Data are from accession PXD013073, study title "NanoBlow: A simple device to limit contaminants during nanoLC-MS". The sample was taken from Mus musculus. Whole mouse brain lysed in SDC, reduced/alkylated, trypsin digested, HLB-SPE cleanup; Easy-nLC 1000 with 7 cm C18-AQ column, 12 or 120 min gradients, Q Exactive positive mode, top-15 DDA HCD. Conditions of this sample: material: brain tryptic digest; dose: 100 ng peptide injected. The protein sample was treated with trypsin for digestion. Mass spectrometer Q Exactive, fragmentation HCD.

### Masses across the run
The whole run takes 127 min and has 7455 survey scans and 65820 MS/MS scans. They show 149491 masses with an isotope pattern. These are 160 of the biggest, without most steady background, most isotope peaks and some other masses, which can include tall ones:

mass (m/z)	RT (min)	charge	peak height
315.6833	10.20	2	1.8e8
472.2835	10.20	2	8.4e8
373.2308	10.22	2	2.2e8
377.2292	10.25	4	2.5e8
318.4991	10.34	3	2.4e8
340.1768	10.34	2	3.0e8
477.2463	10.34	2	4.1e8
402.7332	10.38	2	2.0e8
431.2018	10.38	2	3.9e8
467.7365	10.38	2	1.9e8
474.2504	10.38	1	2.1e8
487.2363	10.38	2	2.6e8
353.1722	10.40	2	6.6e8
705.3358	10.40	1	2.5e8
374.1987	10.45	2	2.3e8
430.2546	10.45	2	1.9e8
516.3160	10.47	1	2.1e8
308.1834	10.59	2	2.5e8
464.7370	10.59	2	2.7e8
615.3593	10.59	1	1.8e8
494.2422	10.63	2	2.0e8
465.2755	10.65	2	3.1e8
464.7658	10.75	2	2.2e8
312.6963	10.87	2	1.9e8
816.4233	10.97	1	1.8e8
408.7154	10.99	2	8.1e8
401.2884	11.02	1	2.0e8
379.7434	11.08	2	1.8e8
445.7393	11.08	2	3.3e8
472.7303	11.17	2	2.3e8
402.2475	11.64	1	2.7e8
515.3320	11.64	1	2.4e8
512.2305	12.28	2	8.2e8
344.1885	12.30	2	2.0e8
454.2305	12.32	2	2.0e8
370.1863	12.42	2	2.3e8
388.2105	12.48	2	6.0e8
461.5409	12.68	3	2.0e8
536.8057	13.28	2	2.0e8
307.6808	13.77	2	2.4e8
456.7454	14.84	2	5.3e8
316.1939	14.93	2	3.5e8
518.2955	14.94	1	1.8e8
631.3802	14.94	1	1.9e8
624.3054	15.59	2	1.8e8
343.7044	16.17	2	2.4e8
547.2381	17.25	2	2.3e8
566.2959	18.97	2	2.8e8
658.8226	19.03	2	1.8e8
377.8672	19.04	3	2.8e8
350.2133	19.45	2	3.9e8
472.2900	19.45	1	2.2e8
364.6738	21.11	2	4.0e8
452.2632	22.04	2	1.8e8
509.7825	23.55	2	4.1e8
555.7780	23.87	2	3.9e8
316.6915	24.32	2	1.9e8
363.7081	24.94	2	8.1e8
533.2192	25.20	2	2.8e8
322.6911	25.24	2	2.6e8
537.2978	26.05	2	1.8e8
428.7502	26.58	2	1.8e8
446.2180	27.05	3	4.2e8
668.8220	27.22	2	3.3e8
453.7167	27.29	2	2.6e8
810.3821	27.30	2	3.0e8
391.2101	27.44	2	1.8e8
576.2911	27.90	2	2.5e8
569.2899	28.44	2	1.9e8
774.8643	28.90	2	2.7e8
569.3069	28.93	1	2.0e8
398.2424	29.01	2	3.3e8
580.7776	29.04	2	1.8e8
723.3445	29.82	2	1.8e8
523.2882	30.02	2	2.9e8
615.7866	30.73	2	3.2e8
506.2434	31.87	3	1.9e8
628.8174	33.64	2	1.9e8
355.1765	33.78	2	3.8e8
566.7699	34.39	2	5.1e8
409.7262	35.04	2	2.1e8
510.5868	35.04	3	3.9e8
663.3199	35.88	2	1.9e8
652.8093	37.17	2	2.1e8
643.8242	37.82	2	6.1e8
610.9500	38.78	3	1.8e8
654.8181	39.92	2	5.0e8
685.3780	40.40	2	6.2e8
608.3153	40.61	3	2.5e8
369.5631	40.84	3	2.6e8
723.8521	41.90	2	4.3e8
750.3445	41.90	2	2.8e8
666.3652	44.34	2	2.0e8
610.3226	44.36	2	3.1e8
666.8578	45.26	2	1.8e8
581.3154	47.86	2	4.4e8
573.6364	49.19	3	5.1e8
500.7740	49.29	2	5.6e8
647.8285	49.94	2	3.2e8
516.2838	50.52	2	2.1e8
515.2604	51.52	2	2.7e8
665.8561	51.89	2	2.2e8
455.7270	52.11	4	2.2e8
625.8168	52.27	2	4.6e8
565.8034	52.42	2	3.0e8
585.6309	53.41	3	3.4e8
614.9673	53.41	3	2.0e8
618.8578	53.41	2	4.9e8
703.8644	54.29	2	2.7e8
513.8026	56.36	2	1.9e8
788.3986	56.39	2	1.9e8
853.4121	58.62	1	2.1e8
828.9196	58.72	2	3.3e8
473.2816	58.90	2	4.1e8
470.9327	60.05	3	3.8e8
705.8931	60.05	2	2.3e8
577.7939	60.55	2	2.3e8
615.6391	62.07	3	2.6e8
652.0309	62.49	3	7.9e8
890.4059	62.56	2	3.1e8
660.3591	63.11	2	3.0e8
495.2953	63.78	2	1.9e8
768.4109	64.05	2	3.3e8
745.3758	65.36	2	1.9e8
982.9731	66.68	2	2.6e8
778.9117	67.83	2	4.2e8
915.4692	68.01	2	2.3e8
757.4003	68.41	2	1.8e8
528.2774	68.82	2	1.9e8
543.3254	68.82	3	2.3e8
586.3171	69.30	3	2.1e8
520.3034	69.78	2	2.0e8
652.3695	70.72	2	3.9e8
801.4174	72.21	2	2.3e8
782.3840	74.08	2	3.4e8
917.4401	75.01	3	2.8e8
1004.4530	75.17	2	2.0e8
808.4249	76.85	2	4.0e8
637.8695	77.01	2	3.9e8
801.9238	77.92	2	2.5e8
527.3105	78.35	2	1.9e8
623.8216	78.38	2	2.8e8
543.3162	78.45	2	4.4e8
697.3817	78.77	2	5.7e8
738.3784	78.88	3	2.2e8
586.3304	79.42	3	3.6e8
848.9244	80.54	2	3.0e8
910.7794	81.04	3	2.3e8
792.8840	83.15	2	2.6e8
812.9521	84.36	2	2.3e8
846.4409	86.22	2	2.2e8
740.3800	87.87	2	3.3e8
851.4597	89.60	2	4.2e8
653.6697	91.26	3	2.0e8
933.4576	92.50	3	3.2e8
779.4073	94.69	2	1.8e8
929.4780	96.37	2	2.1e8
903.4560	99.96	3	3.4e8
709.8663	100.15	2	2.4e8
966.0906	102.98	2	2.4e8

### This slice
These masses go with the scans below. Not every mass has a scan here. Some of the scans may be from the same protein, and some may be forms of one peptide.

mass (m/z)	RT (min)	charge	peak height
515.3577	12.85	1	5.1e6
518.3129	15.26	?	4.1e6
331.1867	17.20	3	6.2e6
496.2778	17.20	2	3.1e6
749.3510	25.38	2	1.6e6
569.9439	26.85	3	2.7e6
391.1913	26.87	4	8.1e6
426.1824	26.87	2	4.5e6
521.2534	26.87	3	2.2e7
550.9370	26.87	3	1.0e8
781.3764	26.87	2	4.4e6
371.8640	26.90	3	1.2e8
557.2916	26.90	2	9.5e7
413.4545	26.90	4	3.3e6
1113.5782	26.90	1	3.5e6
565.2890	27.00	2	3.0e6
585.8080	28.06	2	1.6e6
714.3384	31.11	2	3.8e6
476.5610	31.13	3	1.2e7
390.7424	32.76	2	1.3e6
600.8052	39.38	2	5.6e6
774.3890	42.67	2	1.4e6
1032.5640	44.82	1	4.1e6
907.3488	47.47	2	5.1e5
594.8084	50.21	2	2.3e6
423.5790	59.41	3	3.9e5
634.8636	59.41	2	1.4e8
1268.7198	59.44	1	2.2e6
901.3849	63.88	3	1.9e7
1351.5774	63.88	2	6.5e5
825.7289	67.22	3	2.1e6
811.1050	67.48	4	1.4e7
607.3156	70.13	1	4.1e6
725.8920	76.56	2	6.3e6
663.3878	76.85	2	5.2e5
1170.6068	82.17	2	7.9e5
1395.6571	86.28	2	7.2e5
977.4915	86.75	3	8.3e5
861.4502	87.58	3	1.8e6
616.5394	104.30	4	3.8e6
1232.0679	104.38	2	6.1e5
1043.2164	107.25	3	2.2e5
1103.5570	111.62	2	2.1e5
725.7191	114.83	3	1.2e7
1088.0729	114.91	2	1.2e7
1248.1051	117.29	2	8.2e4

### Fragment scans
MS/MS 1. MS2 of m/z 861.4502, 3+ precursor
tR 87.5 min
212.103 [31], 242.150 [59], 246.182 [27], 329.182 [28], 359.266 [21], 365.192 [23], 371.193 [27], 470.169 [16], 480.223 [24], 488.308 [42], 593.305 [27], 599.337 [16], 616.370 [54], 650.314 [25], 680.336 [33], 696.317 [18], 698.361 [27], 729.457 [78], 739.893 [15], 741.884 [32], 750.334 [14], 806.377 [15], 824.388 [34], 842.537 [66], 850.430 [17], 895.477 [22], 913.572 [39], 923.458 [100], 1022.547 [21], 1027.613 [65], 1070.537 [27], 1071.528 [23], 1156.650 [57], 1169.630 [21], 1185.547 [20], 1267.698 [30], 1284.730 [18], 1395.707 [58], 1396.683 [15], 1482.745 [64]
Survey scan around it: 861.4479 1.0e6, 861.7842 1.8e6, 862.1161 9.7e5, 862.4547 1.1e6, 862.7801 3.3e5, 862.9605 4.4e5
Sequence: VQHDLSSGVFNNQENAIIQEIVK
ID confidence: very high, 99%
Protein: Potassium/sodium hyperpolarization-activated cyclic nucleotide-gated channel 2 (Hcn2, O88703)
Interpreted peaks:
m/z 923.46: b9
m/z 729.46: y6
m/z 842.54: y7
m/z 1027.61: y9
m/z 242.15: int(IQ)
m/z 1156.65: y10
m/z 616.37: y5
m/z 488.31: y4
m/z 913.57: y8
m/z 824.39: b8
m/z 680.34: b6
m/z 1267.70: y11-NH3
m/z 1070.54: b10
m/z 246.18: y2
m/z 593.31: b5
m/z 371.19: int(IQE)
m/z 480.22: b4
m/z 365.19: b3
m/z 359.27: y3
m/z 1284.73: y11
m/z 599.34: y5-NH3
m/z 806.38: b8-H2O
m/z 750.33: b7-NH3

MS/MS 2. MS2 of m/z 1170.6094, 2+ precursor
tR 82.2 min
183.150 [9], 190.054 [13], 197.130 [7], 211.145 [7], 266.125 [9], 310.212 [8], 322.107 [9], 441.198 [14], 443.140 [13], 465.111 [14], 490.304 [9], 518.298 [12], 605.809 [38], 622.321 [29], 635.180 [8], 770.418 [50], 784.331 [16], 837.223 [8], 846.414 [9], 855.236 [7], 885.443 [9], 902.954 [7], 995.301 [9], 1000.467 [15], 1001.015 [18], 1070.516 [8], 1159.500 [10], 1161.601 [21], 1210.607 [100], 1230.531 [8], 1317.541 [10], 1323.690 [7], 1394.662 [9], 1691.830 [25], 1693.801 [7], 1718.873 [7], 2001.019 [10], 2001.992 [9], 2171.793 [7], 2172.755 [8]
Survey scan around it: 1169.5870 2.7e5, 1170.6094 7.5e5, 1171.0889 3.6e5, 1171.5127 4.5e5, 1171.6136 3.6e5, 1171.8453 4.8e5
Sequence: EPIPVLPTVHYNMGGIPTNYK
ID confidence: high, 90%
Protein: Succinate dehydrogenase [ubiquinone] flavoprotein subunit, mitochondrial (Sdha, Q8K2B3)
Interpreted peaks:
m/z 622.32: y5
m/z 1691.83: y15
m/z 1161.60: precursor-H2O^2
m/z 1001.02: y18^2
m/z 518.30: b5-H2O
m/z 2001.02: y18
m/z 1394.66: y12
m/z 846.41: y15^2
m/z 310.21: int(IPV)
m/z 1718.87: b16
m/z 902.95: y16^2

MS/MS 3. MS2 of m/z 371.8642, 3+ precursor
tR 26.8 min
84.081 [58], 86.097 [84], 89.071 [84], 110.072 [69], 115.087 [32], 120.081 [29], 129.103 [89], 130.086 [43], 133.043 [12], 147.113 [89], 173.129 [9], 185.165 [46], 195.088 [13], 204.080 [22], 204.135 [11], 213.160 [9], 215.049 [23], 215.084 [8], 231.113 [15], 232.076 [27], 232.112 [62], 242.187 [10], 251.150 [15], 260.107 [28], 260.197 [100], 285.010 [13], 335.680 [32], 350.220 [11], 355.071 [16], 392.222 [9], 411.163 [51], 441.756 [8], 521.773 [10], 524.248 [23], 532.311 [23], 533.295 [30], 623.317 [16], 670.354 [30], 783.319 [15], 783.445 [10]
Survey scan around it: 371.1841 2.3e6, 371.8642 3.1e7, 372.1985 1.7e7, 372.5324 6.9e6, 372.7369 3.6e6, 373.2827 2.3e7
Sequence: AC[Carbamidomethyl]VIHGTDLK
ID confidence: very high, 99%
Protein: Sodium/potassium-transporting ATPase subunit alpha-3 (Atp1a3, Q6PIC6)
Interpreted peaks:
m/z 260.20: y2
m/z 147.11: y1
m/z 129.10: y1-H2O
m/z 86.10: imm(L/I)
m/z 110.07: imm(H)
m/z 232.11: int(C[Carbamidomethyl]V-CO)
m/z 84.08: imm(K-NH3)
m/z 411.16: int(HGTD)
m/z 185.17: int(VI-CO)
m/z 130.09: y1-NH3
m/z 335.68: y6^2
m/z 533.30: y5
m/z 670.35: y6
m/z 260.11: int(C[Carbamidomethyl]V)
m/z 232.08: b2
m/z 204.08: a2
m/z 251.15: int(IH)
m/z 195.09: int(HG)
m/z 133.04: imm(C(cam))
m/z 350.22: int(VIH)
m/z 242.19: y2-H2O
m/z 521.77: y9^2
m/z 783.45: y7
m/z 392.22: y7^2
m/z 213.16: int(VI)
m/z 441.76: y8^2

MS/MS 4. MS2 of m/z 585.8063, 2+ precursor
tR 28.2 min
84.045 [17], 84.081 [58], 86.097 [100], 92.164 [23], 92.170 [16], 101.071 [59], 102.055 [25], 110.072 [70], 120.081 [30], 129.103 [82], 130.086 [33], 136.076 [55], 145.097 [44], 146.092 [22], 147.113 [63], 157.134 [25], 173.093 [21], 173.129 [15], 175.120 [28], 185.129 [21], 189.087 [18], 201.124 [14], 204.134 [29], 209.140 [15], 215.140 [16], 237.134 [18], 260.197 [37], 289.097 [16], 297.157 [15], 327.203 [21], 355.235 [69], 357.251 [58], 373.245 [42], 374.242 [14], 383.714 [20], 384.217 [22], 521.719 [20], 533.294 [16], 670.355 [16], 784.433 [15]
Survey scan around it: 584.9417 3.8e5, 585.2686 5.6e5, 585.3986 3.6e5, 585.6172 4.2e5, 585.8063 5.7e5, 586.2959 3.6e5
Relative to scan 3, the neutral mass is about 57.03 Da heavier. The peaks in common include that scan's y1, y2, y5 and y6. Shifted by that mass: scan 3's b2 to 289.10.
Sequence: [Carbamidomethyl]-AC[Carbamidomethyl]VIHGTDLK
ID confidence: high, 85%
Protein: Sodium/potassium-transporting ATPase subunit alpha-3 (Atp1a3, Q6PIC6)
Interpreted peaks:
m/z 86.10: imm(L/I)
m/z 129.10: y1-H2O
m/z 110.07: imm(H)
m/z 147.11: y1
m/z 101.07: a1
m/z 84.08: imm(K-NH3)
m/z 260.20: y2
m/z 130.09: y1-NH3
m/z 533.29: y5
m/z 670.36: y6
m/z 289.10: b2

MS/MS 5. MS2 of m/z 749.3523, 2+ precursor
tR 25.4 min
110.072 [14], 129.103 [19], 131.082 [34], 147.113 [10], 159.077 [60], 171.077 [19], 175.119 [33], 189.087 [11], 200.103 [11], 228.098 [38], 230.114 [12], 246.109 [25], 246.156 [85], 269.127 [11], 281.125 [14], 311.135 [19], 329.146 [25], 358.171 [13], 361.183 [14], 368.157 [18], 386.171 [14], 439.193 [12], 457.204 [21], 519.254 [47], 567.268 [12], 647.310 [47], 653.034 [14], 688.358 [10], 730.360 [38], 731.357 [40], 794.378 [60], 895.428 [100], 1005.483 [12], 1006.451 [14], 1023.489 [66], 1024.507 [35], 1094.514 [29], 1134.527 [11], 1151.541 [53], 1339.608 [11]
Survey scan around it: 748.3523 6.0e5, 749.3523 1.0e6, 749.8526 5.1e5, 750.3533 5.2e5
Sequence: SASTGAQTFQSADAR
ID confidence: very high, 99%
Protein: Sodium- and chloride-dependent glycine transporter 2 (Slc6a5, Q761V0)
Interpreted peaks:
m/z 895.43: y8
m/z 246.16: y2
m/z 1023.49: y9
m/z 159.08: b2
m/z 794.38: y7
m/z 1151.54: y11
m/z 647.31: y6
m/z 519.25: y5
m/z 228.10: b3-H2O
m/z 131.08: a2
m/z 175.12: y1
m/z 1094.51: y10
m/z 246.11: b3
m/z 329.15: b4-H2O
m/z 457.20: b6-H2O
m/z 171.08: int(ST-H2O)
m/z 361.18: y3
m/z 386.17: b5-H2O
m/z 1006.45: y9-NH3
m/z 358.17: int(TGAQ)
m/z 567.27: y11-H2O^2
m/z 1005.48: y9-H2O
m/z 230.11: int(QT)
m/z 189.09: int(ST)
m/z 1339.61: y13
m/z 1134.53: y11-NH3
m/z 200.10: int(AQ)

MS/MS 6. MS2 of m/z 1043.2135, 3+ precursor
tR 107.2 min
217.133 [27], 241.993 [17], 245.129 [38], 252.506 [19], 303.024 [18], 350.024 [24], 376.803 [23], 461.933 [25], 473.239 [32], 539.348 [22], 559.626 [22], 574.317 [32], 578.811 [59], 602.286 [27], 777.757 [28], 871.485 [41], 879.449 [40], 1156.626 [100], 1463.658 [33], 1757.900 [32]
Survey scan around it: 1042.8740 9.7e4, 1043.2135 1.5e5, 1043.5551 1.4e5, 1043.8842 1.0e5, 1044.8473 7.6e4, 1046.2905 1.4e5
Sequence: VAPLATTEDSLASIPFIDEPTSPSIDLQAK via the M+1 peak
ID confidence: low, 60%
Protein: Rho GTPase-activating protein 23 (Arhgap23, Q69ZH9), if the peptide is right
Interpreted peaks:
m/z 1156.63: y11
m/z 578.81: y11^2
m/z 871.49: y8
m/z 879.45: y16^2
m/z 245.13: int(PF)
m/z 1757.90: y16
m/z 574.32: y5
m/z 473.24: int(PFID)
m/z 217.13: int(PF-CO)

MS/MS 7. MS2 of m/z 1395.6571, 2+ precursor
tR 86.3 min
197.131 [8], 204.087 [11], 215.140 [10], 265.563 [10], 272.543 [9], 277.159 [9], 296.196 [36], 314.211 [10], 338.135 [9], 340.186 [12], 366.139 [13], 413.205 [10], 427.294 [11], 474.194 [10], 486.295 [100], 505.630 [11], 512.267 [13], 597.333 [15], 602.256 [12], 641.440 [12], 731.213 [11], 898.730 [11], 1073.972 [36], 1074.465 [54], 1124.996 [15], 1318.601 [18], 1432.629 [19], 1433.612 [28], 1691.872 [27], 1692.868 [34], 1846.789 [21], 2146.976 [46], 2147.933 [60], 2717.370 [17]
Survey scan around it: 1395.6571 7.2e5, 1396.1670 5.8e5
Sequence: LTVIDTPGFGDQINN[Deamidated]ENC[Carbamidomethyl]WEPIEK
ID confidence: very low, 30%
Other contenders: LTVIDTPGFGDQINNEN[Deamidated]C[Carbamidomethyl]WEPIEK - very low, 25%; LTVIDTPGFGDQIN[Deamidated]NENC[Carbamidomethyl]WEPIEK - very low, 20%; LTVIDTPGFGDQ[Deamidated]INNENC[Carbamidomethyl]WEPIEK - very low, 10%
Protein: Neuronal-specific septin-3 (Septin3, Q9Z1S5)
Interpreted peaks, assuming the first:
m/z 486.30: y4
m/z 2147.93: y18
m/z 1074.47: y18^2
m/z 296.20: b3-H2O
m/z 1433.61: y11
m/z 1846.79: y15
m/z 597.33: y5-H2O
m/z 1125.00: y19^2
m/z 602.26: int(PGFGDQ)
m/z 340.19: int(EPI)
m/z 427.29: b4
m/z 215.14: b2
m/z 314.21: b3
m/z 197.13: b2-H2O

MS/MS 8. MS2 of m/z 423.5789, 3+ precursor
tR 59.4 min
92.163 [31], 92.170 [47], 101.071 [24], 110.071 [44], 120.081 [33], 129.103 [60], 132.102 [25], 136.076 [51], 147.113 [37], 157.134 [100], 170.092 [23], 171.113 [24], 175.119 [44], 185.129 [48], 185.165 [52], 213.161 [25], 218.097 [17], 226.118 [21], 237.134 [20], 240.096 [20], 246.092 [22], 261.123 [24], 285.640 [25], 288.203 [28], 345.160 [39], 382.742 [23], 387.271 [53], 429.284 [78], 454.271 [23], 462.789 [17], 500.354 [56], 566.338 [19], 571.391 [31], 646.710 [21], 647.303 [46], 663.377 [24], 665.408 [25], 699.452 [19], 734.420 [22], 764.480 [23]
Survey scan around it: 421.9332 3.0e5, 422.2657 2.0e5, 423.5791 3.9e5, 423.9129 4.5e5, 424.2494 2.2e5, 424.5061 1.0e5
Sequence: NMVPQQALVIR
ID confidence: very high, 99%
Protein: Sodium/potassium-transporting ATPase subunit alpha-3 (Atp1a3, Q6PIC6) (or a close relative)
Interpreted peaks:
m/z 500.35: y4
m/z 387.27: y3
m/z 175.12: y1
m/z 345.16: b3
m/z 571.39: y5
m/z 288.20: y2
m/z 101.07: imm(Q)
m/z 454.27: y8-NH3^2
m/z 246.09: b2
m/z 699.45: y6
m/z 218.10: a2
m/z 462.79: y8^2

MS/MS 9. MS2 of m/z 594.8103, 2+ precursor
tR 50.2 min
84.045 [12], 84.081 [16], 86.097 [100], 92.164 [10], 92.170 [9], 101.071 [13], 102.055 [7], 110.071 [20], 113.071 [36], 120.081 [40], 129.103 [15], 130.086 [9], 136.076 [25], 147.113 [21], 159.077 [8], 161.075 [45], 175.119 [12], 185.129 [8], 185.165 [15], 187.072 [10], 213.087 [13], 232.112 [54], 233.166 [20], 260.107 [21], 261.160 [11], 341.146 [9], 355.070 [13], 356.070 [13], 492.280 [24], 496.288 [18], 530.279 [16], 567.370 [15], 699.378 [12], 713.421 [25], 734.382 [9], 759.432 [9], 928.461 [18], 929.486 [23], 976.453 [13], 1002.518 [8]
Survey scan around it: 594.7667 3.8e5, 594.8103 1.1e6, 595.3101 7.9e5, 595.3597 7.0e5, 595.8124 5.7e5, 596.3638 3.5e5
Sequence: AGPDLQVC[Carbamidomethyl]LSK via the M+1 peak
ID confidence: moderate, 75%
Protein: Glypican-5 (Gpc5, Q8CAL5), if the peptide is right
Interpreted peaks:
m/z 86.10: imm(L/I)
m/z 147.11: y1
m/z 84.08: imm(K-NH3)
m/z 530.28: y9^2
m/z 129.10: y1-H2O
m/z 101.07: a2
m/z 84.05: imm(Q-NH3)
m/z 734.38: y6
m/z 130.09: y1-NH3
m/z 341.15: b4

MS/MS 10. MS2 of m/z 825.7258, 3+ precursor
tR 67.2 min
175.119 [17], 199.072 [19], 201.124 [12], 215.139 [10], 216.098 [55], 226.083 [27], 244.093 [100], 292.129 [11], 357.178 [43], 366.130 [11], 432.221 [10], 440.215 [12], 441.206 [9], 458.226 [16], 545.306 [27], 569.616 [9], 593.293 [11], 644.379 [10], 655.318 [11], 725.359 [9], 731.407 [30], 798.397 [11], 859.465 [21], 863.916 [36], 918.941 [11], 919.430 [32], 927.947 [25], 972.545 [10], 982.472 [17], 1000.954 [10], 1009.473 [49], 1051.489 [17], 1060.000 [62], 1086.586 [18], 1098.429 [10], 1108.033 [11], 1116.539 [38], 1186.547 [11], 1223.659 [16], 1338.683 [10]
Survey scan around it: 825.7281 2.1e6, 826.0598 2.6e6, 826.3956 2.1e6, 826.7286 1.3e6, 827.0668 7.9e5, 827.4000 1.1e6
Sequence: NELTYQMEQDHNLQSVLQER
ID confidence: very high, 99%
Protein: ATP-dependent RNA helicase A (Dhx9, O70133)
Interpreted peaks:
m/z 244.09: b2
m/z 1060.00: y17^2
m/z 216.10: a2
m/z 1009.47: y16^2
m/z 357.18: b3
m/z 1116.54: y18^2
m/z 863.92: y14^2
m/z 919.43: y15-NH3^2
m/z 731.41: y6
m/z 226.08: b2-H2O
m/z 545.31: y4
m/z 927.95: y15^2
m/z 859.47: y7
m/z 1086.59: y9
m/z 175.12: y1
m/z 1051.49: y17-NH3^2
m/z 458.23: b4
m/z 1223.66: y10
m/z 440.22: b4-H2O
m/z 918.94: y15-H2O^2
m/z 798.40: y13^2
m/z 292.13: int(YQ)
m/z 1108.03: y18-NH3^2
m/z 215.14: int(LT)
m/z 432.22: y3
m/z 972.55: y8
m/z 644.38: y5
m/z 1000.95: y16-NH3^2
m/z 1338.68: y11
m/z 725.36: y12-NH3^2

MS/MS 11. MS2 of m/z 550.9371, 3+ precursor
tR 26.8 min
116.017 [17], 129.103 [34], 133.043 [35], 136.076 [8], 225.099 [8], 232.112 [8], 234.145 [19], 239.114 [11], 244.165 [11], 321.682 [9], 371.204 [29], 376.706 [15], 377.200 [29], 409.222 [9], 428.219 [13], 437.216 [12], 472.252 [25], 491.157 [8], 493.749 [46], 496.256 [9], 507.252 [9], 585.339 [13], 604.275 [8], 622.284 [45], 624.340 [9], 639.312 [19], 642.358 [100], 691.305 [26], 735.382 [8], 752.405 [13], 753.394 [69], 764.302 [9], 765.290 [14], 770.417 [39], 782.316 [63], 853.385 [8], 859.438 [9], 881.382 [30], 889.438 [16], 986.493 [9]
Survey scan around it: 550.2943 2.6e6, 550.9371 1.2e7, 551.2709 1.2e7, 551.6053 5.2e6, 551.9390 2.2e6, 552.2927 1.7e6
Sequence: KYNTDC[Carbamidomethyl]VQGLTHSK
ID confidence: very high, 99%
Protein: Sodium/potassium-transporting ATPase subunit alpha-3 (Atp1a3, Q6PIC6)
Interpreted peaks:
m/z 642.36: y6
m/z 753.39: y7-NH3
m/z 782.32: b6
m/z 622.28: b5
m/z 770.42: y7
m/z 133.04: imm(C(cam))
m/z 129.10: y1-H2O
m/z 881.38: b7
m/z 377.20: y7-NH3^2
m/z 371.20: y3
m/z 472.25: y4
m/z 234.15: y2
m/z 376.71: y7-H2O^2
m/z 765.29: b6-NH3
m/z 585.34: y5
m/z 752.41: y7-H2O
m/z 239.11: int(TH)
m/z 764.30: b6-H2O
m/z 507.25: b4
m/z 409.22: int(GLTH)
m/z 321.68: y6^2
m/z 853.39: a7
m/z 136.08: imm(Y)
m/z 491.16: int(NTDC[Carbamidomethyl])
m/z 604.28: b5-H2O
m/z 225.10: int(HS)

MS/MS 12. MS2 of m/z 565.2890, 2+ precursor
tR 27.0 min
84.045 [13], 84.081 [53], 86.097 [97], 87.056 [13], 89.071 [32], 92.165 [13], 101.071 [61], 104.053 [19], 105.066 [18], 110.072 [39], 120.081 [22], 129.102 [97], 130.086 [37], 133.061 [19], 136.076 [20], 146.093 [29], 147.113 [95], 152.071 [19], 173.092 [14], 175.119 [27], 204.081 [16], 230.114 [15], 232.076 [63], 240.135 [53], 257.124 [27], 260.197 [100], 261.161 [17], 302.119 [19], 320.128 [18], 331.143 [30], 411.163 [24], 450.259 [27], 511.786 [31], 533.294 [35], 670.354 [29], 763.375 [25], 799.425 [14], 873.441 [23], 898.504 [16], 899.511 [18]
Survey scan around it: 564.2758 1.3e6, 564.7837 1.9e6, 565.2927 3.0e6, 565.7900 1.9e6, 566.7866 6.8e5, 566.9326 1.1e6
Sequence: AC[Carbamidomethyl]VIH[Oxidation]GTDLK
ID confidence: very low, 25%
Protein: Sodium/potassium-transporting ATPase subunit alpha-3 (Atp1a3, Q6PIC6), if the peptide is right
Interpreted peaks:
m/z 260.20: y2
m/z 86.10: imm(L/I)
m/z 129.10: y1-H2O
m/z 147.11: y1
m/z 232.08: b2
m/z 84.08: imm(K-NH3)
m/z 110.07: imm(H)
m/z 130.09: y1-NH3
m/z 533.29: y5
m/z 331.14: b3
m/z 899.51: y8 M+1
m/z 898.50: y8
m/z 204.08: a2
m/z 799.43: y7

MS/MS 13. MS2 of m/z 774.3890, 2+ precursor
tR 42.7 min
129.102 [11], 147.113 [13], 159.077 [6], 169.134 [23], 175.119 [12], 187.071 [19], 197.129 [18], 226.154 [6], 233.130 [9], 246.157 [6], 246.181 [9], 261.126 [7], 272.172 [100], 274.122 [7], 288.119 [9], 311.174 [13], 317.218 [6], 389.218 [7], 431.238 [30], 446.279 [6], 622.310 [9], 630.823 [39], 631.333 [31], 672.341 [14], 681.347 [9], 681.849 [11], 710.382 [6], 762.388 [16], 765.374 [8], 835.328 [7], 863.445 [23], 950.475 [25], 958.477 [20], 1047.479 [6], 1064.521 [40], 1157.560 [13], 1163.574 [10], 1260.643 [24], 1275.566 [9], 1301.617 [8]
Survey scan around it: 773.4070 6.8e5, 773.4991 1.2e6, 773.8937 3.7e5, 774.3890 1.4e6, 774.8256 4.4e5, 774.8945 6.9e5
Sequence: GETPVNSTMSIGQAR
ID confidence: very high, 99%
Protein: Guanine nucleotide-binding protein G(I)/G(S)/G(O) subunit gamma-3 (Gng3, P63216)
Interpreted peaks:
m/z 1064.52: y10
m/z 630.82: y12^2
m/z 431.24: y4
m/z 950.48: y9
m/z 1260.64: y12
m/z 863.45: y8
m/z 169.13: int(PV-CO)
m/z 187.07: b2
m/z 197.13: int(PV)
m/z 762.39: y7
m/z 672.34: y13-H2O^2
m/z 311.17: int(PVN)
m/z 175.12: y1
m/z 681.85: y13^2 M+1
m/z 1163.57: y11
m/z 288.12: b3
m/z 622.31: y12-NH3^2
m/z 681.35: y13^2
m/z 765.37: precursor-H2O^2
m/z 159.08: a2
m/z 1047.48: y10-NH3
m/z 246.16: y2

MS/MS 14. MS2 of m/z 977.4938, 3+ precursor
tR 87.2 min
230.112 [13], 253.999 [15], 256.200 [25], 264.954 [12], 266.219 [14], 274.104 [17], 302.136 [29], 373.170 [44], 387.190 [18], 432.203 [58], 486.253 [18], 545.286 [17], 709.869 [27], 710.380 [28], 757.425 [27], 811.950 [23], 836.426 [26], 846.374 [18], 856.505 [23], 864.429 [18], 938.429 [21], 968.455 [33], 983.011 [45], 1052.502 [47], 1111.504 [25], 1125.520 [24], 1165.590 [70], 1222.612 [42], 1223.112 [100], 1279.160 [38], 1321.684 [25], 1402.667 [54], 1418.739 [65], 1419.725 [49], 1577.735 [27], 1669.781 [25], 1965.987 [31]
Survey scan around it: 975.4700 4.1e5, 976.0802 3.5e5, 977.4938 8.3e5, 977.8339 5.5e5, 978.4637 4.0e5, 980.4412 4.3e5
Sequence: VSDAISTQ[Deamidated]YPVVDHEFDAVVVGAGGAGLR
ID confidence: very low, 30%
Other contenders: VSDAISTQYPVVDHEFDAVVVGAGGAGLR via the M+1 peak - very low, 10%
Protein: Succinate dehydrogenase [ubiquinone] flavoprotein subunit, mitochondrial (Sdha, Q8K2B3), if the peptide is right
Interpreted peaks, assuming the first:
m/z 1223.11: y24^2
m/z 983.01: y20^2
m/z 373.17: b4
m/z 302.14: b3
m/z 757.43: y9
m/z 856.51: y10
m/z 486.25: b5
m/z 274.10: int(SDA)

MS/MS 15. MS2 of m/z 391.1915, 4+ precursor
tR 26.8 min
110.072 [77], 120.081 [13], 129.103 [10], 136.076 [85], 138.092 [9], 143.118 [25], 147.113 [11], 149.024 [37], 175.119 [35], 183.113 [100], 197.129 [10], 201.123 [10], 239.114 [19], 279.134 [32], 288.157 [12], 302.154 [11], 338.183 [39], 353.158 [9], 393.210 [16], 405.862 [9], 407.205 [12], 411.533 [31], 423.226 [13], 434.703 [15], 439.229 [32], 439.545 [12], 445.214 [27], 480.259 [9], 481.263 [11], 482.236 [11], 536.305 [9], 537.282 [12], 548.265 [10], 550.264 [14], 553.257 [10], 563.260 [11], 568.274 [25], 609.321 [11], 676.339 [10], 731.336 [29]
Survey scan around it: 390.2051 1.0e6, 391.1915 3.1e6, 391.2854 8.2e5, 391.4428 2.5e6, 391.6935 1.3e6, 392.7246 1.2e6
Sequence: EVTHNIHYETYR
ID confidence: very high, 99%
Protein: Neuronal-specific septin-3 (Septin3, Q9Z1S5)
Interpreted peaks:
m/z 136.08: imm(Y)
m/z 110.07: imm(H)
m/z 338.18: y2
m/z 175.12: y1
m/z 439.23: y3
m/z 411.53: y9^3
m/z 731.34: y5
m/z 445.21: y10^3
m/z 568.27: y4
m/z 239.11: int(TH)
m/z 434.70: y6^2
m/z 550.26: y4-H2O
m/z 407.21: b7-H2O^2
m/z 482.24: y7-H2O^2
m/z 563.26: b5-H2O
m/z 676.34: b6-H2O
m/z 553.26: b9-H2O^2
m/z 548.27: y8^2
m/z 201.12: a2
m/z 353.16: int(THN)

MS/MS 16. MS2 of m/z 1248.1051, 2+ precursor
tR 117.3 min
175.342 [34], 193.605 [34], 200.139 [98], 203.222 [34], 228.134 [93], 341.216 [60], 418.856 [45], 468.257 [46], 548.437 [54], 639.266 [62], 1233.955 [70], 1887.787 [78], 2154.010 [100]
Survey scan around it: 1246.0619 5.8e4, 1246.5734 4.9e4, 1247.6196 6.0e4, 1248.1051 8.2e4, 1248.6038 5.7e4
Sequence: not identified

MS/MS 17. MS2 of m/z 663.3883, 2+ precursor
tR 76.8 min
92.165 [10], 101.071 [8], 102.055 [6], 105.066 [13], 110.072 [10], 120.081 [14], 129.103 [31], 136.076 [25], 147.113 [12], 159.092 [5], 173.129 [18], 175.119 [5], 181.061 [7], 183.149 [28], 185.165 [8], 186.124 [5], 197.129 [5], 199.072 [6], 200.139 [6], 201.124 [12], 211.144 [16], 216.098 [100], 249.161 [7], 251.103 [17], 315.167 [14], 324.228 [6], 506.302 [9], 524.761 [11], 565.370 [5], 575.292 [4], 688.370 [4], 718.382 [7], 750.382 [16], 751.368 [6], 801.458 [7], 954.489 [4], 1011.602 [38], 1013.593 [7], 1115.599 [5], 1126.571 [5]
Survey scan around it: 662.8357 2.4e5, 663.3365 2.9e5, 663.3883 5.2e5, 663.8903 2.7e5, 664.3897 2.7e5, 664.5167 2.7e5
Sequence: SQVPIILQWNK
ID confidence: very high, 99%
Protein: Leucine-rich repeat LGI family member 2 (Lgi2, Q8K4Z0)
Interpreted peaks:
m/z 216.10: b2
m/z 1011.60: y8
m/z 129.10: y1-H2O
m/z 315.17: b3
m/z 147.11: y1
m/z 506.30: y8^2
m/z 101.07: imm(Q)
m/z 801.46: y6
m/z 199.07: b2-NH3
m/z 324.23: int(PII)
m/z 565.37: int(PIILQ)
m/z 159.09: imm(W)
m/z 688.37: y5
m/z 575.29: y4

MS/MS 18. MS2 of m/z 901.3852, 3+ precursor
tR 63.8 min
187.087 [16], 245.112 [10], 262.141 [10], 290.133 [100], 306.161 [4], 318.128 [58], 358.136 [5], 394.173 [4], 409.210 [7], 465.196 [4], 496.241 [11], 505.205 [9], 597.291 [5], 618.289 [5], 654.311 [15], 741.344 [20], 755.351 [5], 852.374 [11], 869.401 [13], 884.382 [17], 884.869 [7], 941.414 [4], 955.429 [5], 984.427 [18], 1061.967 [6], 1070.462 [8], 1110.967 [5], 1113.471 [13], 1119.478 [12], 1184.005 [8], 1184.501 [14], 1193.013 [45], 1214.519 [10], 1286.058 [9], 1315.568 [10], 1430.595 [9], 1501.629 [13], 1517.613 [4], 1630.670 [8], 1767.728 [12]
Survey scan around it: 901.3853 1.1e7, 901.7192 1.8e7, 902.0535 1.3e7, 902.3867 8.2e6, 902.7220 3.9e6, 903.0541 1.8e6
Sequence: MWFDNQIHEADTTEDQSGTSFDK
ID confidence: very high, 99%
Protein: Sodium/potassium-transporting ATPase subunit alpha-3 (Atp1a3, Q6PIC6)
Interpreted peaks:
m/z 290.13: a2
m/z 318.13: b2
m/z 1193.01: y21^2
m/z 741.34: y7
m/z 984.43: y9
m/z 654.31: y6
m/z 1184.50: y21-H2O^2 M+1
m/z 1113.47: y10
m/z 869.40: y8
m/z 1501.63: y14
m/z 1119.48: y20^2
m/z 1767.73: y16
m/z 496.24: y4
m/z 852.37: y8-NH3
m/z 1214.52: y11
m/z 245.11: y2-NH3
m/z 1315.57: y12
m/z 262.14: y2
m/z 505.21: int(FDNQ)
m/z 1286.06: y22^2
m/z 1430.60: y13
m/z 1630.67: y15
m/z 1184.01: y21-H2O^2
m/z 409.21: y3
m/z 1061.97: y19^2
m/z 1110.97: y20-NH3^2
m/z 597.29: y5
m/z 358.14: int(DNQ)
m/z 465.20: b3

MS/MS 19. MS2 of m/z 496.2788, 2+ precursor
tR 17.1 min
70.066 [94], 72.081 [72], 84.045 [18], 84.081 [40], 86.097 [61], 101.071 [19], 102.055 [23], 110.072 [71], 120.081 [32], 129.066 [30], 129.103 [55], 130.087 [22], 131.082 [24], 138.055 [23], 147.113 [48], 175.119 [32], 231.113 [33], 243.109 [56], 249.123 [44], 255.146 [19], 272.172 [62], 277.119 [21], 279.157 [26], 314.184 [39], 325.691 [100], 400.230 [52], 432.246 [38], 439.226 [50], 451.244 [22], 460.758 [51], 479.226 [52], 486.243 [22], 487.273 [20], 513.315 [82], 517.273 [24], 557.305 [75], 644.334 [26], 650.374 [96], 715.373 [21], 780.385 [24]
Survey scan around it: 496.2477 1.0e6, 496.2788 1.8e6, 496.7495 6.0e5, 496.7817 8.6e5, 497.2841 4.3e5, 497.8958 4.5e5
Sequence: AGGGVHIQPR
ID confidence: very high, 99%
Protein: NADH dehydrogenase [ubiquinone] 1 beta subcomplex subunit 2, mitochondrial (Ndufb2, Q9CPU2)
Interpreted peaks:
m/z 325.69: y5^2
m/z 650.37: y5
m/z 70.07: imm(P)
m/z 513.32: y4
m/z 72.08: imm(V)
m/z 110.07: imm(H)
m/z 272.17: y2
m/z 86.10: imm(L/I)
m/z 243.11: b4
m/z 400.23: y3
m/z 460.76: y9^2
m/z 432.25: y8^2
m/z 175.12: y1
m/z 129.07: b2
m/z 487.27: precursor-H2O^2
m/z 101.07: a2
m/z 255.15: y2-NH3
m/z 84.05: imm(Q-NH3)

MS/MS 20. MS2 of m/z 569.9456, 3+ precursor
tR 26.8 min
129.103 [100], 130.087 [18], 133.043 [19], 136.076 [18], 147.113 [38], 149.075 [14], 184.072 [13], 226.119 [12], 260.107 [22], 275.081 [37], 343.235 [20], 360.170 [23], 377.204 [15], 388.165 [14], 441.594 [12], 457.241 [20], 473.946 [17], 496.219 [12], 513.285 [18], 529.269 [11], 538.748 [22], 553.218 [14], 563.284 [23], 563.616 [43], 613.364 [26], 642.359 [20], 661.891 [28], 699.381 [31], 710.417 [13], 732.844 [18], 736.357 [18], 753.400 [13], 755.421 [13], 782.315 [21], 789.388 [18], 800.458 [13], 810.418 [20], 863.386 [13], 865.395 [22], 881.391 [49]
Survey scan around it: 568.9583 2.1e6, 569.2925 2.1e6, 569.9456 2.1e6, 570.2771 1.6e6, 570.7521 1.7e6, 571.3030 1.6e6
Sequence: KYNTDC[Carbamidomethyl]VQGLTH[Carbamidomethyl]SK
ID confidence: low, 40%
Protein: Sodium/potassium-transporting ATPase subunit alpha-3 (Atp1a3, Q6PIC6), if the peptide is right
Interpreted peaks:
m/z 129.10: y1-H2O
m/z 881.39: b7
m/z 147.11: y1
m/z 699.38: y6
m/z 782.32: b6
m/z 642.36: y5
m/z 810.42: y7-NH3
m/z 133.04: imm(C(cam))
m/z 130.09: y1-NH3
m/z 136.08: imm(Y)
m/z 388.17: int(C[Carbamidomethyl]VQ)
m/z 496.22: b8-H2O^2
m/z 529.27: y4

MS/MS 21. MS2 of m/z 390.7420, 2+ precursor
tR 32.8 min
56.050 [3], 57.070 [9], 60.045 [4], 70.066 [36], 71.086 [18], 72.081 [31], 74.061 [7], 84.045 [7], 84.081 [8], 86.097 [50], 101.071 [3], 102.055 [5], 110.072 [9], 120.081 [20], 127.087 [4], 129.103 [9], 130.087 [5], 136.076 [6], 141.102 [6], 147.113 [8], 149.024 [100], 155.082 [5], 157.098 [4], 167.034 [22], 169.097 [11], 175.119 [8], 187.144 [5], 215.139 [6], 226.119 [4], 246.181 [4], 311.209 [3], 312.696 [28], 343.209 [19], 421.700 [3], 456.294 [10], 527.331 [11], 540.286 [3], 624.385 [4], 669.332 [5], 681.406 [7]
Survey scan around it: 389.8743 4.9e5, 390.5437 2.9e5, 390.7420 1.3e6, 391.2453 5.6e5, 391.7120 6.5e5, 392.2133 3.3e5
Sequence: VGPALPAR
ID confidence: very high, 99%
Protein: Potassium/sodium hyperpolarization-activated cyclic nucleotide-gated channel 2 (Hcn2, O88703)
Interpreted peaks:
m/z 86.10: imm(L/I)
m/z 70.07: imm(P)
m/z 72.08: imm(V)
m/z 312.70: y6^2
m/z 343.21: y3
m/z 169.10: int(PA)
m/z 527.33: y5
m/z 456.29: y4
m/z 129.10: a2
m/z 175.12: y1
m/z 681.41: y7
m/z 141.10: int(PA-CO)
m/z 155.08: int(GP)
m/z 624.39: y6
m/z 127.09: int(GP-CO)
m/z 226.12: int(GPA)
m/z 157.10: b2

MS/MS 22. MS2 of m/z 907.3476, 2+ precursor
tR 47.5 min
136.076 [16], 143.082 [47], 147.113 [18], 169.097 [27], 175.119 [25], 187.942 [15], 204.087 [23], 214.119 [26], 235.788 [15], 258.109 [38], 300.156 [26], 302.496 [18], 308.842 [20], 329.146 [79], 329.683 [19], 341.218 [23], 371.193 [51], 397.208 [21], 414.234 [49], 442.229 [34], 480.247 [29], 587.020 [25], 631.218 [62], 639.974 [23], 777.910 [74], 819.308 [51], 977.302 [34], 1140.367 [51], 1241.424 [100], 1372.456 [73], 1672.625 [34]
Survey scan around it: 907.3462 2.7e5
Sequence: AAADLMTYC[Carbamidomethyl]DAHAC[Carbamidomethyl]ED
ID confidence: very high, 99%
Protein: Guanine nucleotide-binding protein G(I)/G(S)/G(O) subunit gamma-3 (Gng3, P63216)
Interpreted peaks:
m/z 1241.42: y10
m/z 329.15: b4
m/z 1372.46: y11
m/z 631.22: y5
m/z 1140.37: y9
m/z 371.19: int(AADL)
m/z 414.23: a5
m/z 143.08: b2
m/z 258.11: int(AAD)
m/z 977.30: y8
m/z 442.23: b5
m/z 214.12: b3
m/z 300.16: int(ADL)
m/z 136.08: imm(Y)

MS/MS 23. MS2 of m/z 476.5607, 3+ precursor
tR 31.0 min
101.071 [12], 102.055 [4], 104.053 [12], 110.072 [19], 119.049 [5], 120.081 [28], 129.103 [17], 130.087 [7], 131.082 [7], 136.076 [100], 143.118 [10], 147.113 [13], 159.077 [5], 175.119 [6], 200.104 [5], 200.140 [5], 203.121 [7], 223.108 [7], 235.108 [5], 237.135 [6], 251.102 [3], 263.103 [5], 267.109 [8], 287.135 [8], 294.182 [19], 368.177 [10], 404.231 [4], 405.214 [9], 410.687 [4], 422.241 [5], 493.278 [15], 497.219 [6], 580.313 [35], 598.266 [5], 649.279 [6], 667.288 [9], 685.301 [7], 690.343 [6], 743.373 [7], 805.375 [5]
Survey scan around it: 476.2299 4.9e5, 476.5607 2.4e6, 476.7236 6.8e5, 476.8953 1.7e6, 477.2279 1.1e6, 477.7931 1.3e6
Sequence: MVHETSYSAQFK
ID confidence: very high, 99%
Protein: Microtubule-associated protein 6 (Map6, Q7TSJ2)
Interpreted peaks:
m/z 136.08: imm(Y)
m/z 580.31: y5
m/z 120.08: imm(F)
m/z 294.18: y2
m/z 110.07: imm(H)
m/z 129.10: y1-H2O
m/z 493.28: y4
m/z 147.11: y1
m/z 104.05: imm(M)
m/z 101.07: imm(Q)
m/z 368.18: b3
m/z 667.29: b6-H2O
m/z 405.21: y3-NH3
m/z 287.14: int(SAQ)
m/z 267.11: int(HE)
m/z 203.12: a2
m/z 743.37: y6
m/z 685.30: b6
m/z 223.11: int(SY-CO)
m/z 130.09: y1-NH3
m/z 131.08: int(SA-CO)
m/z 497.22: b4
m/z 237.14: int(VH)
m/z 159.08: int(SA)
m/z 200.10: int(AQ)
m/z 598.27: b5
m/z 422.24: y3
m/z 102.06: imm(E)
m/z 404.23: y3-H2O
m/z 251.10: int(SY)

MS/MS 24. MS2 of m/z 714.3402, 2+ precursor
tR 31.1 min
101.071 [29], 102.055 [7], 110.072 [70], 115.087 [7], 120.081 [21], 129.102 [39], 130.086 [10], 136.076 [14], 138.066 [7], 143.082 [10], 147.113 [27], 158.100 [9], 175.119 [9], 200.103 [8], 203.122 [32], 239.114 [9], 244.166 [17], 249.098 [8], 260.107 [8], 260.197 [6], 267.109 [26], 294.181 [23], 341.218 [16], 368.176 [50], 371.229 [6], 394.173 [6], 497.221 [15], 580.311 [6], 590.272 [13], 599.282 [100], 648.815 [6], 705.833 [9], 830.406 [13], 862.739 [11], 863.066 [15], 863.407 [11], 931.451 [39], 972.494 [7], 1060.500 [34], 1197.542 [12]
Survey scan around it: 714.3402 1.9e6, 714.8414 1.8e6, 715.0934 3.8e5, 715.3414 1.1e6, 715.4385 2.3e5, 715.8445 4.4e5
Same neutral mass as scan 23, in a different charge state and at about the same time. Recurring here: scan 23's b3, b4, y1, y2 and y5.
Sequence: MVHETSYSAQFK
ID confidence: very high, 99%
Protein: Microtubule-associated protein 6 (Map6, Q7TSJ2)
Interpreted peaks:
m/z 599.28: y10^2
m/z 110.07: imm(H)
m/z 368.18: b3
m/z 931.45: y8
m/z 129.10: y1-H2O
m/z 1060.50: y9
m/z 203.12: a2
m/z 101.07: imm(Q)
m/z 147.11: y1
m/z 267.11: int(HE)
m/z 294.18: y2
m/z 120.08: imm(F)
m/z 497.22: b4
m/z 136.08: imm(Y)
m/z 830.41: y7
m/z 590.27: y10-H2O^2
m/z 130.09: y1-NH3
m/z 239.11: int(HE-CO)
m/z 249.10: int(HE-H2O)
m/z 200.10: int(AQ)
m/z 102.06: imm(E)
m/z 648.82: y11^2
m/z 580.31: y5

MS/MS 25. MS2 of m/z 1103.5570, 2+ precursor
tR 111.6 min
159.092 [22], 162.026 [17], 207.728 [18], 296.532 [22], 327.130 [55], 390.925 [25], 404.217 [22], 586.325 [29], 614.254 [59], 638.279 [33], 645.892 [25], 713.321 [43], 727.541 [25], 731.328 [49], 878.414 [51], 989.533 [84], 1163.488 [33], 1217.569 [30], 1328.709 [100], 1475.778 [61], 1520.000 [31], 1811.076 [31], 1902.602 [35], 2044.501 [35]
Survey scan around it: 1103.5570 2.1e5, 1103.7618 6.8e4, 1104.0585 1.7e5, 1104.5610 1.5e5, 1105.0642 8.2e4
Sequence: PGGDFGTVFPEIPVEFLQEK
ID confidence: high, 90%
Protein: Huntingtin (Htt, P42859)
Interpreted peaks:
m/z 1328.71: y11
m/z 989.53: y8
m/z 1475.78: y12
m/z 614.25: b7-H2O
m/z 327.13: b4
m/z 878.41: b9
m/z 731.33: b8
m/z 713.32: b8-H2O
m/z 1217.57: b12
m/z 586.33: int(PVEFL)
m/z 404.22: y3

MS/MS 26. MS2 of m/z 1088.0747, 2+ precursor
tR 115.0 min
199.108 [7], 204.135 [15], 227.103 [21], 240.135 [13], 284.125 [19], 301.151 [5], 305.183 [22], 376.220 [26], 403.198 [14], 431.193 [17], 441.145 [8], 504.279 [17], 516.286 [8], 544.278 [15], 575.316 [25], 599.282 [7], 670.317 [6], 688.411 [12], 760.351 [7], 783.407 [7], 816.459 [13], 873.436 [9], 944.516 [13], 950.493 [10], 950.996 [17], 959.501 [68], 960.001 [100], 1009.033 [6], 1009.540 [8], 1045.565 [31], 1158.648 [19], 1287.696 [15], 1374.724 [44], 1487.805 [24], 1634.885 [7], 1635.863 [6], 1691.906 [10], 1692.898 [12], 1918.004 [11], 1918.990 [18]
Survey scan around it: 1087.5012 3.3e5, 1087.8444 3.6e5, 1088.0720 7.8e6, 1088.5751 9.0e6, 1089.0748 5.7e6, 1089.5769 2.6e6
Sequence: ASVPEGFLSELTQQLAQATGK
ID confidence: high, 90%
Interpreted peaks:
m/z 960.00: y18^2 M+1
m/z 959.50: y18^2
m/z 1374.72: y13
m/z 1045.57: y10
m/z 376.22: y4
m/z 575.32: y6
m/z 1487.81: y14
m/z 305.18: y3
m/z 227.10: int(PE)
m/z 1158.65: y11
m/z 284.13: int(PEG)
m/z 431.19: int(PEGF)
m/z 504.28: y5
m/z 951.00: y18-NH3^2
m/z 544.28: int(PEGFL)
m/z 204.14: y2
m/z 1287.70: y12
m/z 240.14: b3-H2O
m/z 944.52: y9
m/z 816.46: y8
m/z 1692.90: y16 M+1
m/z 1918.00: y18
m/z 950.49: y18-H2O^2
m/z 1691.91: y16
m/z 1009.54: y19^2 M+1
m/z 199.11: int(PE-CO)
m/z 1634.89: y15
m/z 783.41: b8-H2O
m/z 670.32: b7-H2O
m/z 1009.03: y19^2
m/z 301.15: int(QAT)

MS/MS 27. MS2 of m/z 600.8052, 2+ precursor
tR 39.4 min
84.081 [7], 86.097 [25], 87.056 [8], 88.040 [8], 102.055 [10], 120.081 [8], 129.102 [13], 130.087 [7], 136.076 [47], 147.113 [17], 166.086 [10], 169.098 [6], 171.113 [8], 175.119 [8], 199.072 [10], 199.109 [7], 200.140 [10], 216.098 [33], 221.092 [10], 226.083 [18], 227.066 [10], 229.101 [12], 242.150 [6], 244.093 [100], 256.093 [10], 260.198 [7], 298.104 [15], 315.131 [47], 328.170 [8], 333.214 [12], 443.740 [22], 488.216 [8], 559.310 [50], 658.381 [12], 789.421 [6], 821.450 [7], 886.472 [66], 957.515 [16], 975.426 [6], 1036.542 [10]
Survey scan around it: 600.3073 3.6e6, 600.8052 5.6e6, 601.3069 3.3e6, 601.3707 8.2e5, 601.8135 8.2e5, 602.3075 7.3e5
Sequence: NEAPMVPESVK
ID confidence: very high, 99%
Protein: Microtubule-associated protein 6 (Map6, Q7TSJ2)
Interpreted peaks:
m/z 244.09: b2
m/z 886.47: y8
m/z 559.31: y5
m/z 315.13: b3
m/z 216.10: a2
m/z 443.74: y8^2
m/z 226.08: b2-H2O
m/z 147.11: y1
m/z 957.52: y9
m/z 298.10: b3-NH3
m/z 129.10: y1-H2O
m/z 333.21: y3
m/z 658.38: y6
m/z 229.10: int(PM)
m/z 227.07: b2-NH3
m/z 102.06: imm(E)
m/z 87.06: a1
m/z 328.17: int(PMV)
m/z 84.08: imm(K-NH3)
m/z 130.09: y1-NH3
m/z 789.42: y7
m/z 169.10: int(AP)

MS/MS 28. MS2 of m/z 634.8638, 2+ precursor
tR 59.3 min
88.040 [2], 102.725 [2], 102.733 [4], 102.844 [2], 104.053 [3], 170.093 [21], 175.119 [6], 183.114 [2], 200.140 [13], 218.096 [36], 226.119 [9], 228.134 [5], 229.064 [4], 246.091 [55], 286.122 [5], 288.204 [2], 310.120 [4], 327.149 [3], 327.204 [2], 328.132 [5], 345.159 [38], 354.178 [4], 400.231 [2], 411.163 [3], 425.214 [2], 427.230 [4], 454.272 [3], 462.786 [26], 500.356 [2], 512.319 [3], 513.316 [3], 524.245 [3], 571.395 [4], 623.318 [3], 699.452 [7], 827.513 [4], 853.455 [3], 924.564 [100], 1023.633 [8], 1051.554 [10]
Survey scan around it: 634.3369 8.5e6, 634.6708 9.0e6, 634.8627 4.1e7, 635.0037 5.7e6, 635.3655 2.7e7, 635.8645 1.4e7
Same neutral mass as scan 8, at another charge and at about the same time. The peaks in common include scan 8's b2, b3, y1, y2, y4, y5, y6 and y8^2.
Sequence: NMVPQQALVIR
ID confidence: very high, 99%
Protein: Sodium/potassium-transporting ATPase subunit alpha-3 (Atp1a3, Q6PIC6) (or a close relative)
Interpreted peaks:
m/z 924.56: y8
m/z 246.09: b2
m/z 345.16: b3
m/z 218.10: a2
m/z 462.79: y8^2
m/z 226.12: int(PQ)
m/z 1023.63: y9
m/z 699.45: y6
m/z 175.12: y1
m/z 328.13: b3-NH3
m/z 354.18: int(PQQ)
m/z 571.40: y5
m/z 827.51: y7
m/z 229.06: b2-NH3
m/z 512.32: y9^2
m/z 454.27: y8-NH3^2
m/z 327.15: b3-H2O
m/z 104.05: imm(M)
m/z 425.21: int(PQQA)
m/z 288.20: y2
m/z 500.36: y4
Likely also present: NLVTGDHIPTPQDLPQR [z=3] - b2 228.13, b3 327.20, y3 400.23, y4 513.32, y7 853.46, y9 1051.55

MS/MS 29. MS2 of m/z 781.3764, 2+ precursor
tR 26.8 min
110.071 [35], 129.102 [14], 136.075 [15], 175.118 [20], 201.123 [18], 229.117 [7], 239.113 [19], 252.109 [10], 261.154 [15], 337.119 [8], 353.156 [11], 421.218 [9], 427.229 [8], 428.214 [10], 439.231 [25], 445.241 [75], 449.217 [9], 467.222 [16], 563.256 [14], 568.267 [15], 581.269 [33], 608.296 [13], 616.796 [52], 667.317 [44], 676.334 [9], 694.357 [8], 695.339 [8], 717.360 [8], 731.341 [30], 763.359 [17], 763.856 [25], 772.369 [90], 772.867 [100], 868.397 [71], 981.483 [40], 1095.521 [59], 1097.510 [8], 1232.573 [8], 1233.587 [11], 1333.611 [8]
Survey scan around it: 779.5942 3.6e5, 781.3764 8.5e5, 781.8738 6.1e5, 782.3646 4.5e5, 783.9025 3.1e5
Same neutral mass as scan 15, in a different charge state and at about the same time. Shared peaks include scan 15's y1, y3, y4 and y5.
Sequence: EVTHNIHYETYR
ID confidence: very high, 99%
Protein: Neuronal-specific septin-3 (Septin3, Q9Z1S5)
Interpreted peaks:
m/z 772.87: precursor-NH3^2
m/z 772.37: precursor-H2O^2
m/z 868.40: y6
m/z 1095.52: y8
m/z 616.80: y9^2
m/z 667.32: y10^2
m/z 981.48: y7
m/z 110.07: imm(H)
m/z 581.27: b5
m/z 731.34: y5
m/z 439.23: y3
m/z 175.12: y1
m/z 239.11: int(TH)
m/z 201.12: a2
m/z 467.22: b4
m/z 568.27: y4
m/z 136.08: imm(Y)
m/z 563.26: b5-H2O
m/z 1233.59: y9 M+1
m/z 353.16: int(THN)
m/z 252.11: int(HN)
m/z 676.33: b6-H2O
m/z 449.22: b4-H2O
m/z 421.22: y3-H2O
m/z 1232.57: y9
m/z 694.36: b6
m/z 1333.61: y10
m/z 229.12: b2

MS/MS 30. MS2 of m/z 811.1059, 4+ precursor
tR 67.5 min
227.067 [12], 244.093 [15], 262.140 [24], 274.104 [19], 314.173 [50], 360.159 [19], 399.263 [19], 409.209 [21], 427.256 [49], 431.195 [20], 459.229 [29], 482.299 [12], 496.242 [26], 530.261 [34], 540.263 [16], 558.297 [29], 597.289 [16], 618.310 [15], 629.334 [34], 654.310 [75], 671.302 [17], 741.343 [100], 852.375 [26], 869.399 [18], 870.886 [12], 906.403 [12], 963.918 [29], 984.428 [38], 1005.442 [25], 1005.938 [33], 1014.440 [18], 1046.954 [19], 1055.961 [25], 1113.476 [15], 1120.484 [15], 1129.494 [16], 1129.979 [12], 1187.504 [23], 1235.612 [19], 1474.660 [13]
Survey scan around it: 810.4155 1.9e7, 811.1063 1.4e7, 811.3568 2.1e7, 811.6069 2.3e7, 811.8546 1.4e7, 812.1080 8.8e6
Against scan 18, the neutral mass is about 539.26 Da heavier. The peaks in common include scan 18's y3, y4, y5, y6, y7, y8, y9 and y10.
Sequence: MTVAHMWFDNQIHEADTTEDQSGTSFDK
ID confidence: very high, 99%
Protein: Sodium/potassium-transporting ATPase subunit alpha-3 (Atp1a3, Q6PIC6)
Interpreted peaks:
m/z 741.34: y7
m/z 654.31: y6
m/z 984.43: y9
m/z 1005.94: b17-NH3^2
m/z 963.92: b16^2
m/z 852.38: y8-NH3
m/z 496.24: y4
m/z 1005.44: b17-H2O^2
m/z 1055.96: b18-H2O^2
m/z 262.14: y2
m/z 409.21: y3
m/z 869.40: y8
m/z 1014.44: b17^2
m/z 671.30: b6
m/z 1129.49: b19^2
m/z 540.26: b5
m/z 597.29: y5
m/z 1113.48: y10
m/z 244.09: int(DQ)
m/z 1120.48: b19-H2O^2
m/z 1474.66: b12
m/z 906.40: b15^2
m/z 870.89: b14^2

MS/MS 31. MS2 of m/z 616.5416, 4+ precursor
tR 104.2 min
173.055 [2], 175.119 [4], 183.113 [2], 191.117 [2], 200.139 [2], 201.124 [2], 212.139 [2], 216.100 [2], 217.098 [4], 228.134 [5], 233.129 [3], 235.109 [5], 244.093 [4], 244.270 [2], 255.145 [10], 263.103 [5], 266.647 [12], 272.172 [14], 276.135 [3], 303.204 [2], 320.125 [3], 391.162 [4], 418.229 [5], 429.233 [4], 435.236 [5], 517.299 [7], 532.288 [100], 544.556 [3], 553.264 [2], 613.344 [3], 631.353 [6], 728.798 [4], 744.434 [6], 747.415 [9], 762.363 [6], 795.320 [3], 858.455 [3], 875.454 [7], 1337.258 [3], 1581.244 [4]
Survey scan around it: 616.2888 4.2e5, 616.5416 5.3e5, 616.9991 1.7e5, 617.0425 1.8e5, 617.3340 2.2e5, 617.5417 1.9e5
Sequence: SRC[Carbamidomethyl]SSIGVQDSEFPDHQPYPR via the M+1 peak
ID confidence: low, 55%
Protein: Disks large-associated protein 2 (Dlgap2, Q8BJ42), if the peptide is right
Interpreted peaks:
m/z 532.29: y4
m/z 272.17: y2
m/z 266.65: y4^2
m/z 255.15: y2-NH3
m/z 228.13: int(VQ)
m/z 435.24: y3
m/z 175.12: y1
m/z 244.09: int(QD)
m/z 200.14: int(VQ-CO)
m/z 183.11: int(SI-H2O)
m/z 201.12: int(SI)
m/z 216.10: int(QD-CO)

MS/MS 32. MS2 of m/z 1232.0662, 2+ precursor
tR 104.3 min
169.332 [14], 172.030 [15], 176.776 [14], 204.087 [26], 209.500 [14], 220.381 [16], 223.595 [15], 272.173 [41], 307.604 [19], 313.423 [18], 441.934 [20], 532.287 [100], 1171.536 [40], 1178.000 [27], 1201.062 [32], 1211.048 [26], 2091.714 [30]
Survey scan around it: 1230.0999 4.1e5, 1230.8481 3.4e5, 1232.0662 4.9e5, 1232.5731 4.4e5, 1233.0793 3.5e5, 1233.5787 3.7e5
Sequence: SRC[Carbamidomethyl]SSIGVQDSEFPDHQPYPR via the M+1 peak
ID confidence: low, 55%
Protein: Disks large-associated protein 2 (Dlgap2, Q8BJ42), if the peptide is right
Interpreted peaks:
m/z 532.29: y4
m/z 272.17: y2

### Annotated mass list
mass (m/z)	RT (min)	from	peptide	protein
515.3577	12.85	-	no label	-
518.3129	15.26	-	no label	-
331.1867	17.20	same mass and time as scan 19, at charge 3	AGGGVHIQPR	Ndufb2
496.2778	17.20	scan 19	AGGGVHIQPR	Ndufb2
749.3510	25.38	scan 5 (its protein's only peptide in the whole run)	SASTGAQTFQSADAR	Slc6a5 (rests on one peptide)
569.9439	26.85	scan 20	KYNTDC[Carbamidomethyl]VQGLTH[Carbamidomethyl]SK (only a guess)	Atp1a3, if the peptide is right
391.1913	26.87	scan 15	EVTHNIHYETYR	Septin3
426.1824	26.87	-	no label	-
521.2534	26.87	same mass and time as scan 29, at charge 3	EVTHNIHYETYR	Septin3
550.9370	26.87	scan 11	KYNTDC[Carbamidomethyl]VQGLTHSK	Atp1a3
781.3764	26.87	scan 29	EVTHNIHYETYR	Septin3
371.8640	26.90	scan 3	AC[Carbamidomethyl]VIHGTDLK	Atp1a3
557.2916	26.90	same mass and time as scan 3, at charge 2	AC[Carbamidomethyl]VIHGTDLK	Atp1a3
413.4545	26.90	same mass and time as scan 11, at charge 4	KYNTDC[Carbamidomethyl]VQGLTHSK	Atp1a3
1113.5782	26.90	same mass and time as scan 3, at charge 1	AC[Carbamidomethyl]VIHGTDLK	Atp1a3
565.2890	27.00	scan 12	AC[Carbamidomethyl]VIH[Oxidation]GTDLK (only a guess)	Atp1a3, if the peptide is right
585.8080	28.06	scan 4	[Carbamidomethyl]-AC[Carbamidomethyl]VIHGTDLK	Atp1a3
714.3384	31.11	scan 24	MVHETSYSAQFK	Map6
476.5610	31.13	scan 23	MVHETSYSAQFK	Map6
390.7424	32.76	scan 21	VGPALPAR	Hcn2
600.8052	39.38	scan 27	NEAPMVPESVK	Map6
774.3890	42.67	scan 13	GETPVNSTMSIGQAR	Gng3
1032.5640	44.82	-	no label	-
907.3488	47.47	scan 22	AAADLMTYC[Carbamidomethyl]DAHAC[Carbamidomethyl]ED	Gng3
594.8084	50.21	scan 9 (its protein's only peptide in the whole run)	AGPDLQVC[Carbamidomethyl]LSK via the M+1 peak (uncertain)	Gpc5, if the peptide is right (rests on one peptide)
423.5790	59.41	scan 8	NMVPQQALVIR	Atp1a3 (or a close relative)
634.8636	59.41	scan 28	NMVPQQALVIR	Atp1a3 (or a close relative)
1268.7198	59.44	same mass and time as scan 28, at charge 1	NMVPQQALVIR	Atp1a3 (or a close relative)
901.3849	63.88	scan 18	MWFDNQIHEADTTEDQSGTSFDK	Atp1a3
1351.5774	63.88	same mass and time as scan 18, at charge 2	MWFDNQIHEADTTEDQSGTSFDK	Atp1a3
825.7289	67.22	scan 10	NELTYQMEQDHNLQSVLQER	Dhx9
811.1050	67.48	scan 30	MTVAHMWFDNQIHEADTTEDQSGTSFDK	Atp1a3
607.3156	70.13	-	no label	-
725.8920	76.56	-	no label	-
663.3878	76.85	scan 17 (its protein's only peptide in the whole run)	SQVPIILQWNK	Lgi2 (rests on one peptide)
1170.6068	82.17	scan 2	EPIPVLPTVHYNMGGIPTNYK	Sdha
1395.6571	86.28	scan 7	LTVIDTPGFGDQINN[Deamidated]ENC[Carbamidomethyl]WEPIEK (site uncertain)	Septin3
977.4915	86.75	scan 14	VSDAISTQ[Deamidated]YPVVDHEFDAVVVGAGGAGLR (only a guess)	Sdha, if the peptide is right
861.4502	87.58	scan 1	VQHDLSSGVFNNQENAIIQEIVK	Hcn2
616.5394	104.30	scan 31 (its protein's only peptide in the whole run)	SRC[Carbamidomethyl]SSIGVQDSEFPDHQPYPR via the M+1 peak (uncertain)	Dlgap2, if the peptide is right (rests on one peptide)
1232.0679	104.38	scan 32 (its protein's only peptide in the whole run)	SRC[Carbamidomethyl]SSIGVQDSEFPDHQPYPR via the M+1 peak (uncertain)	Dlgap2, if the peptide is right (rests on one peptide)
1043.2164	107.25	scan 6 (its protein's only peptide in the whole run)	VAPLATTEDSLASIPFIDEPTSPSIDLQAK via the M+1 peak (uncertain)	Arhgap23, if the peptide is right (rests on one peptide)
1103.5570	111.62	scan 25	PGGDFGTVFPEIPVEFLQEK	Htt
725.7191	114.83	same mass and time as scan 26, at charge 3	ASVPEGFLSELTQQLAQATGK	-
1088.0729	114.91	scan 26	ASVPEGFLSELTQQLAQATGK	-
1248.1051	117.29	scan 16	no label	-

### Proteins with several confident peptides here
- Scans 1 and 21: 2 peptides of Potassium/sodium hyperpolarization-activated cyclic nucleotide-gated channel 2 (Hcn2, O88703). These scans cover residues 647-669 and 776-783 of its 863 residues.
- Scans 3, 4, 8, 11, 18, 28 and 30: 5 peptides of Sodium/potassium-transporting ATPase subunit alpha-3 (Atp1a3, Q6PIC6). These scans cover residues 44-57, 153-163, 376-403 and 652-661 of its 1013 residues. 1 of the peptides could also come from a close relative. Scans 12 and 20 may belong here too.
- Scans 7, 15 and 29: 2 peptides of Neuronal-specific septin-3 (Septin3, Q9Z1S5). These scans cover residues 121-144 and 314-325 of its 350 residues.
- Scans 13 and 22: 2 peptides of Guanine nucleotide-binding protein G(I)/G(S)/G(O) subunit gamma-3 (Gng3, P63216). These scans cover residues 3-17 and 37-52 of its 75 residues.
- Scans 23, 24 and 27: 2 peptides of Microtubule-associated protein 6 (Map6, Q7TSJ2). These scans cover residues 459-470 and 751-761 of its 906 residues.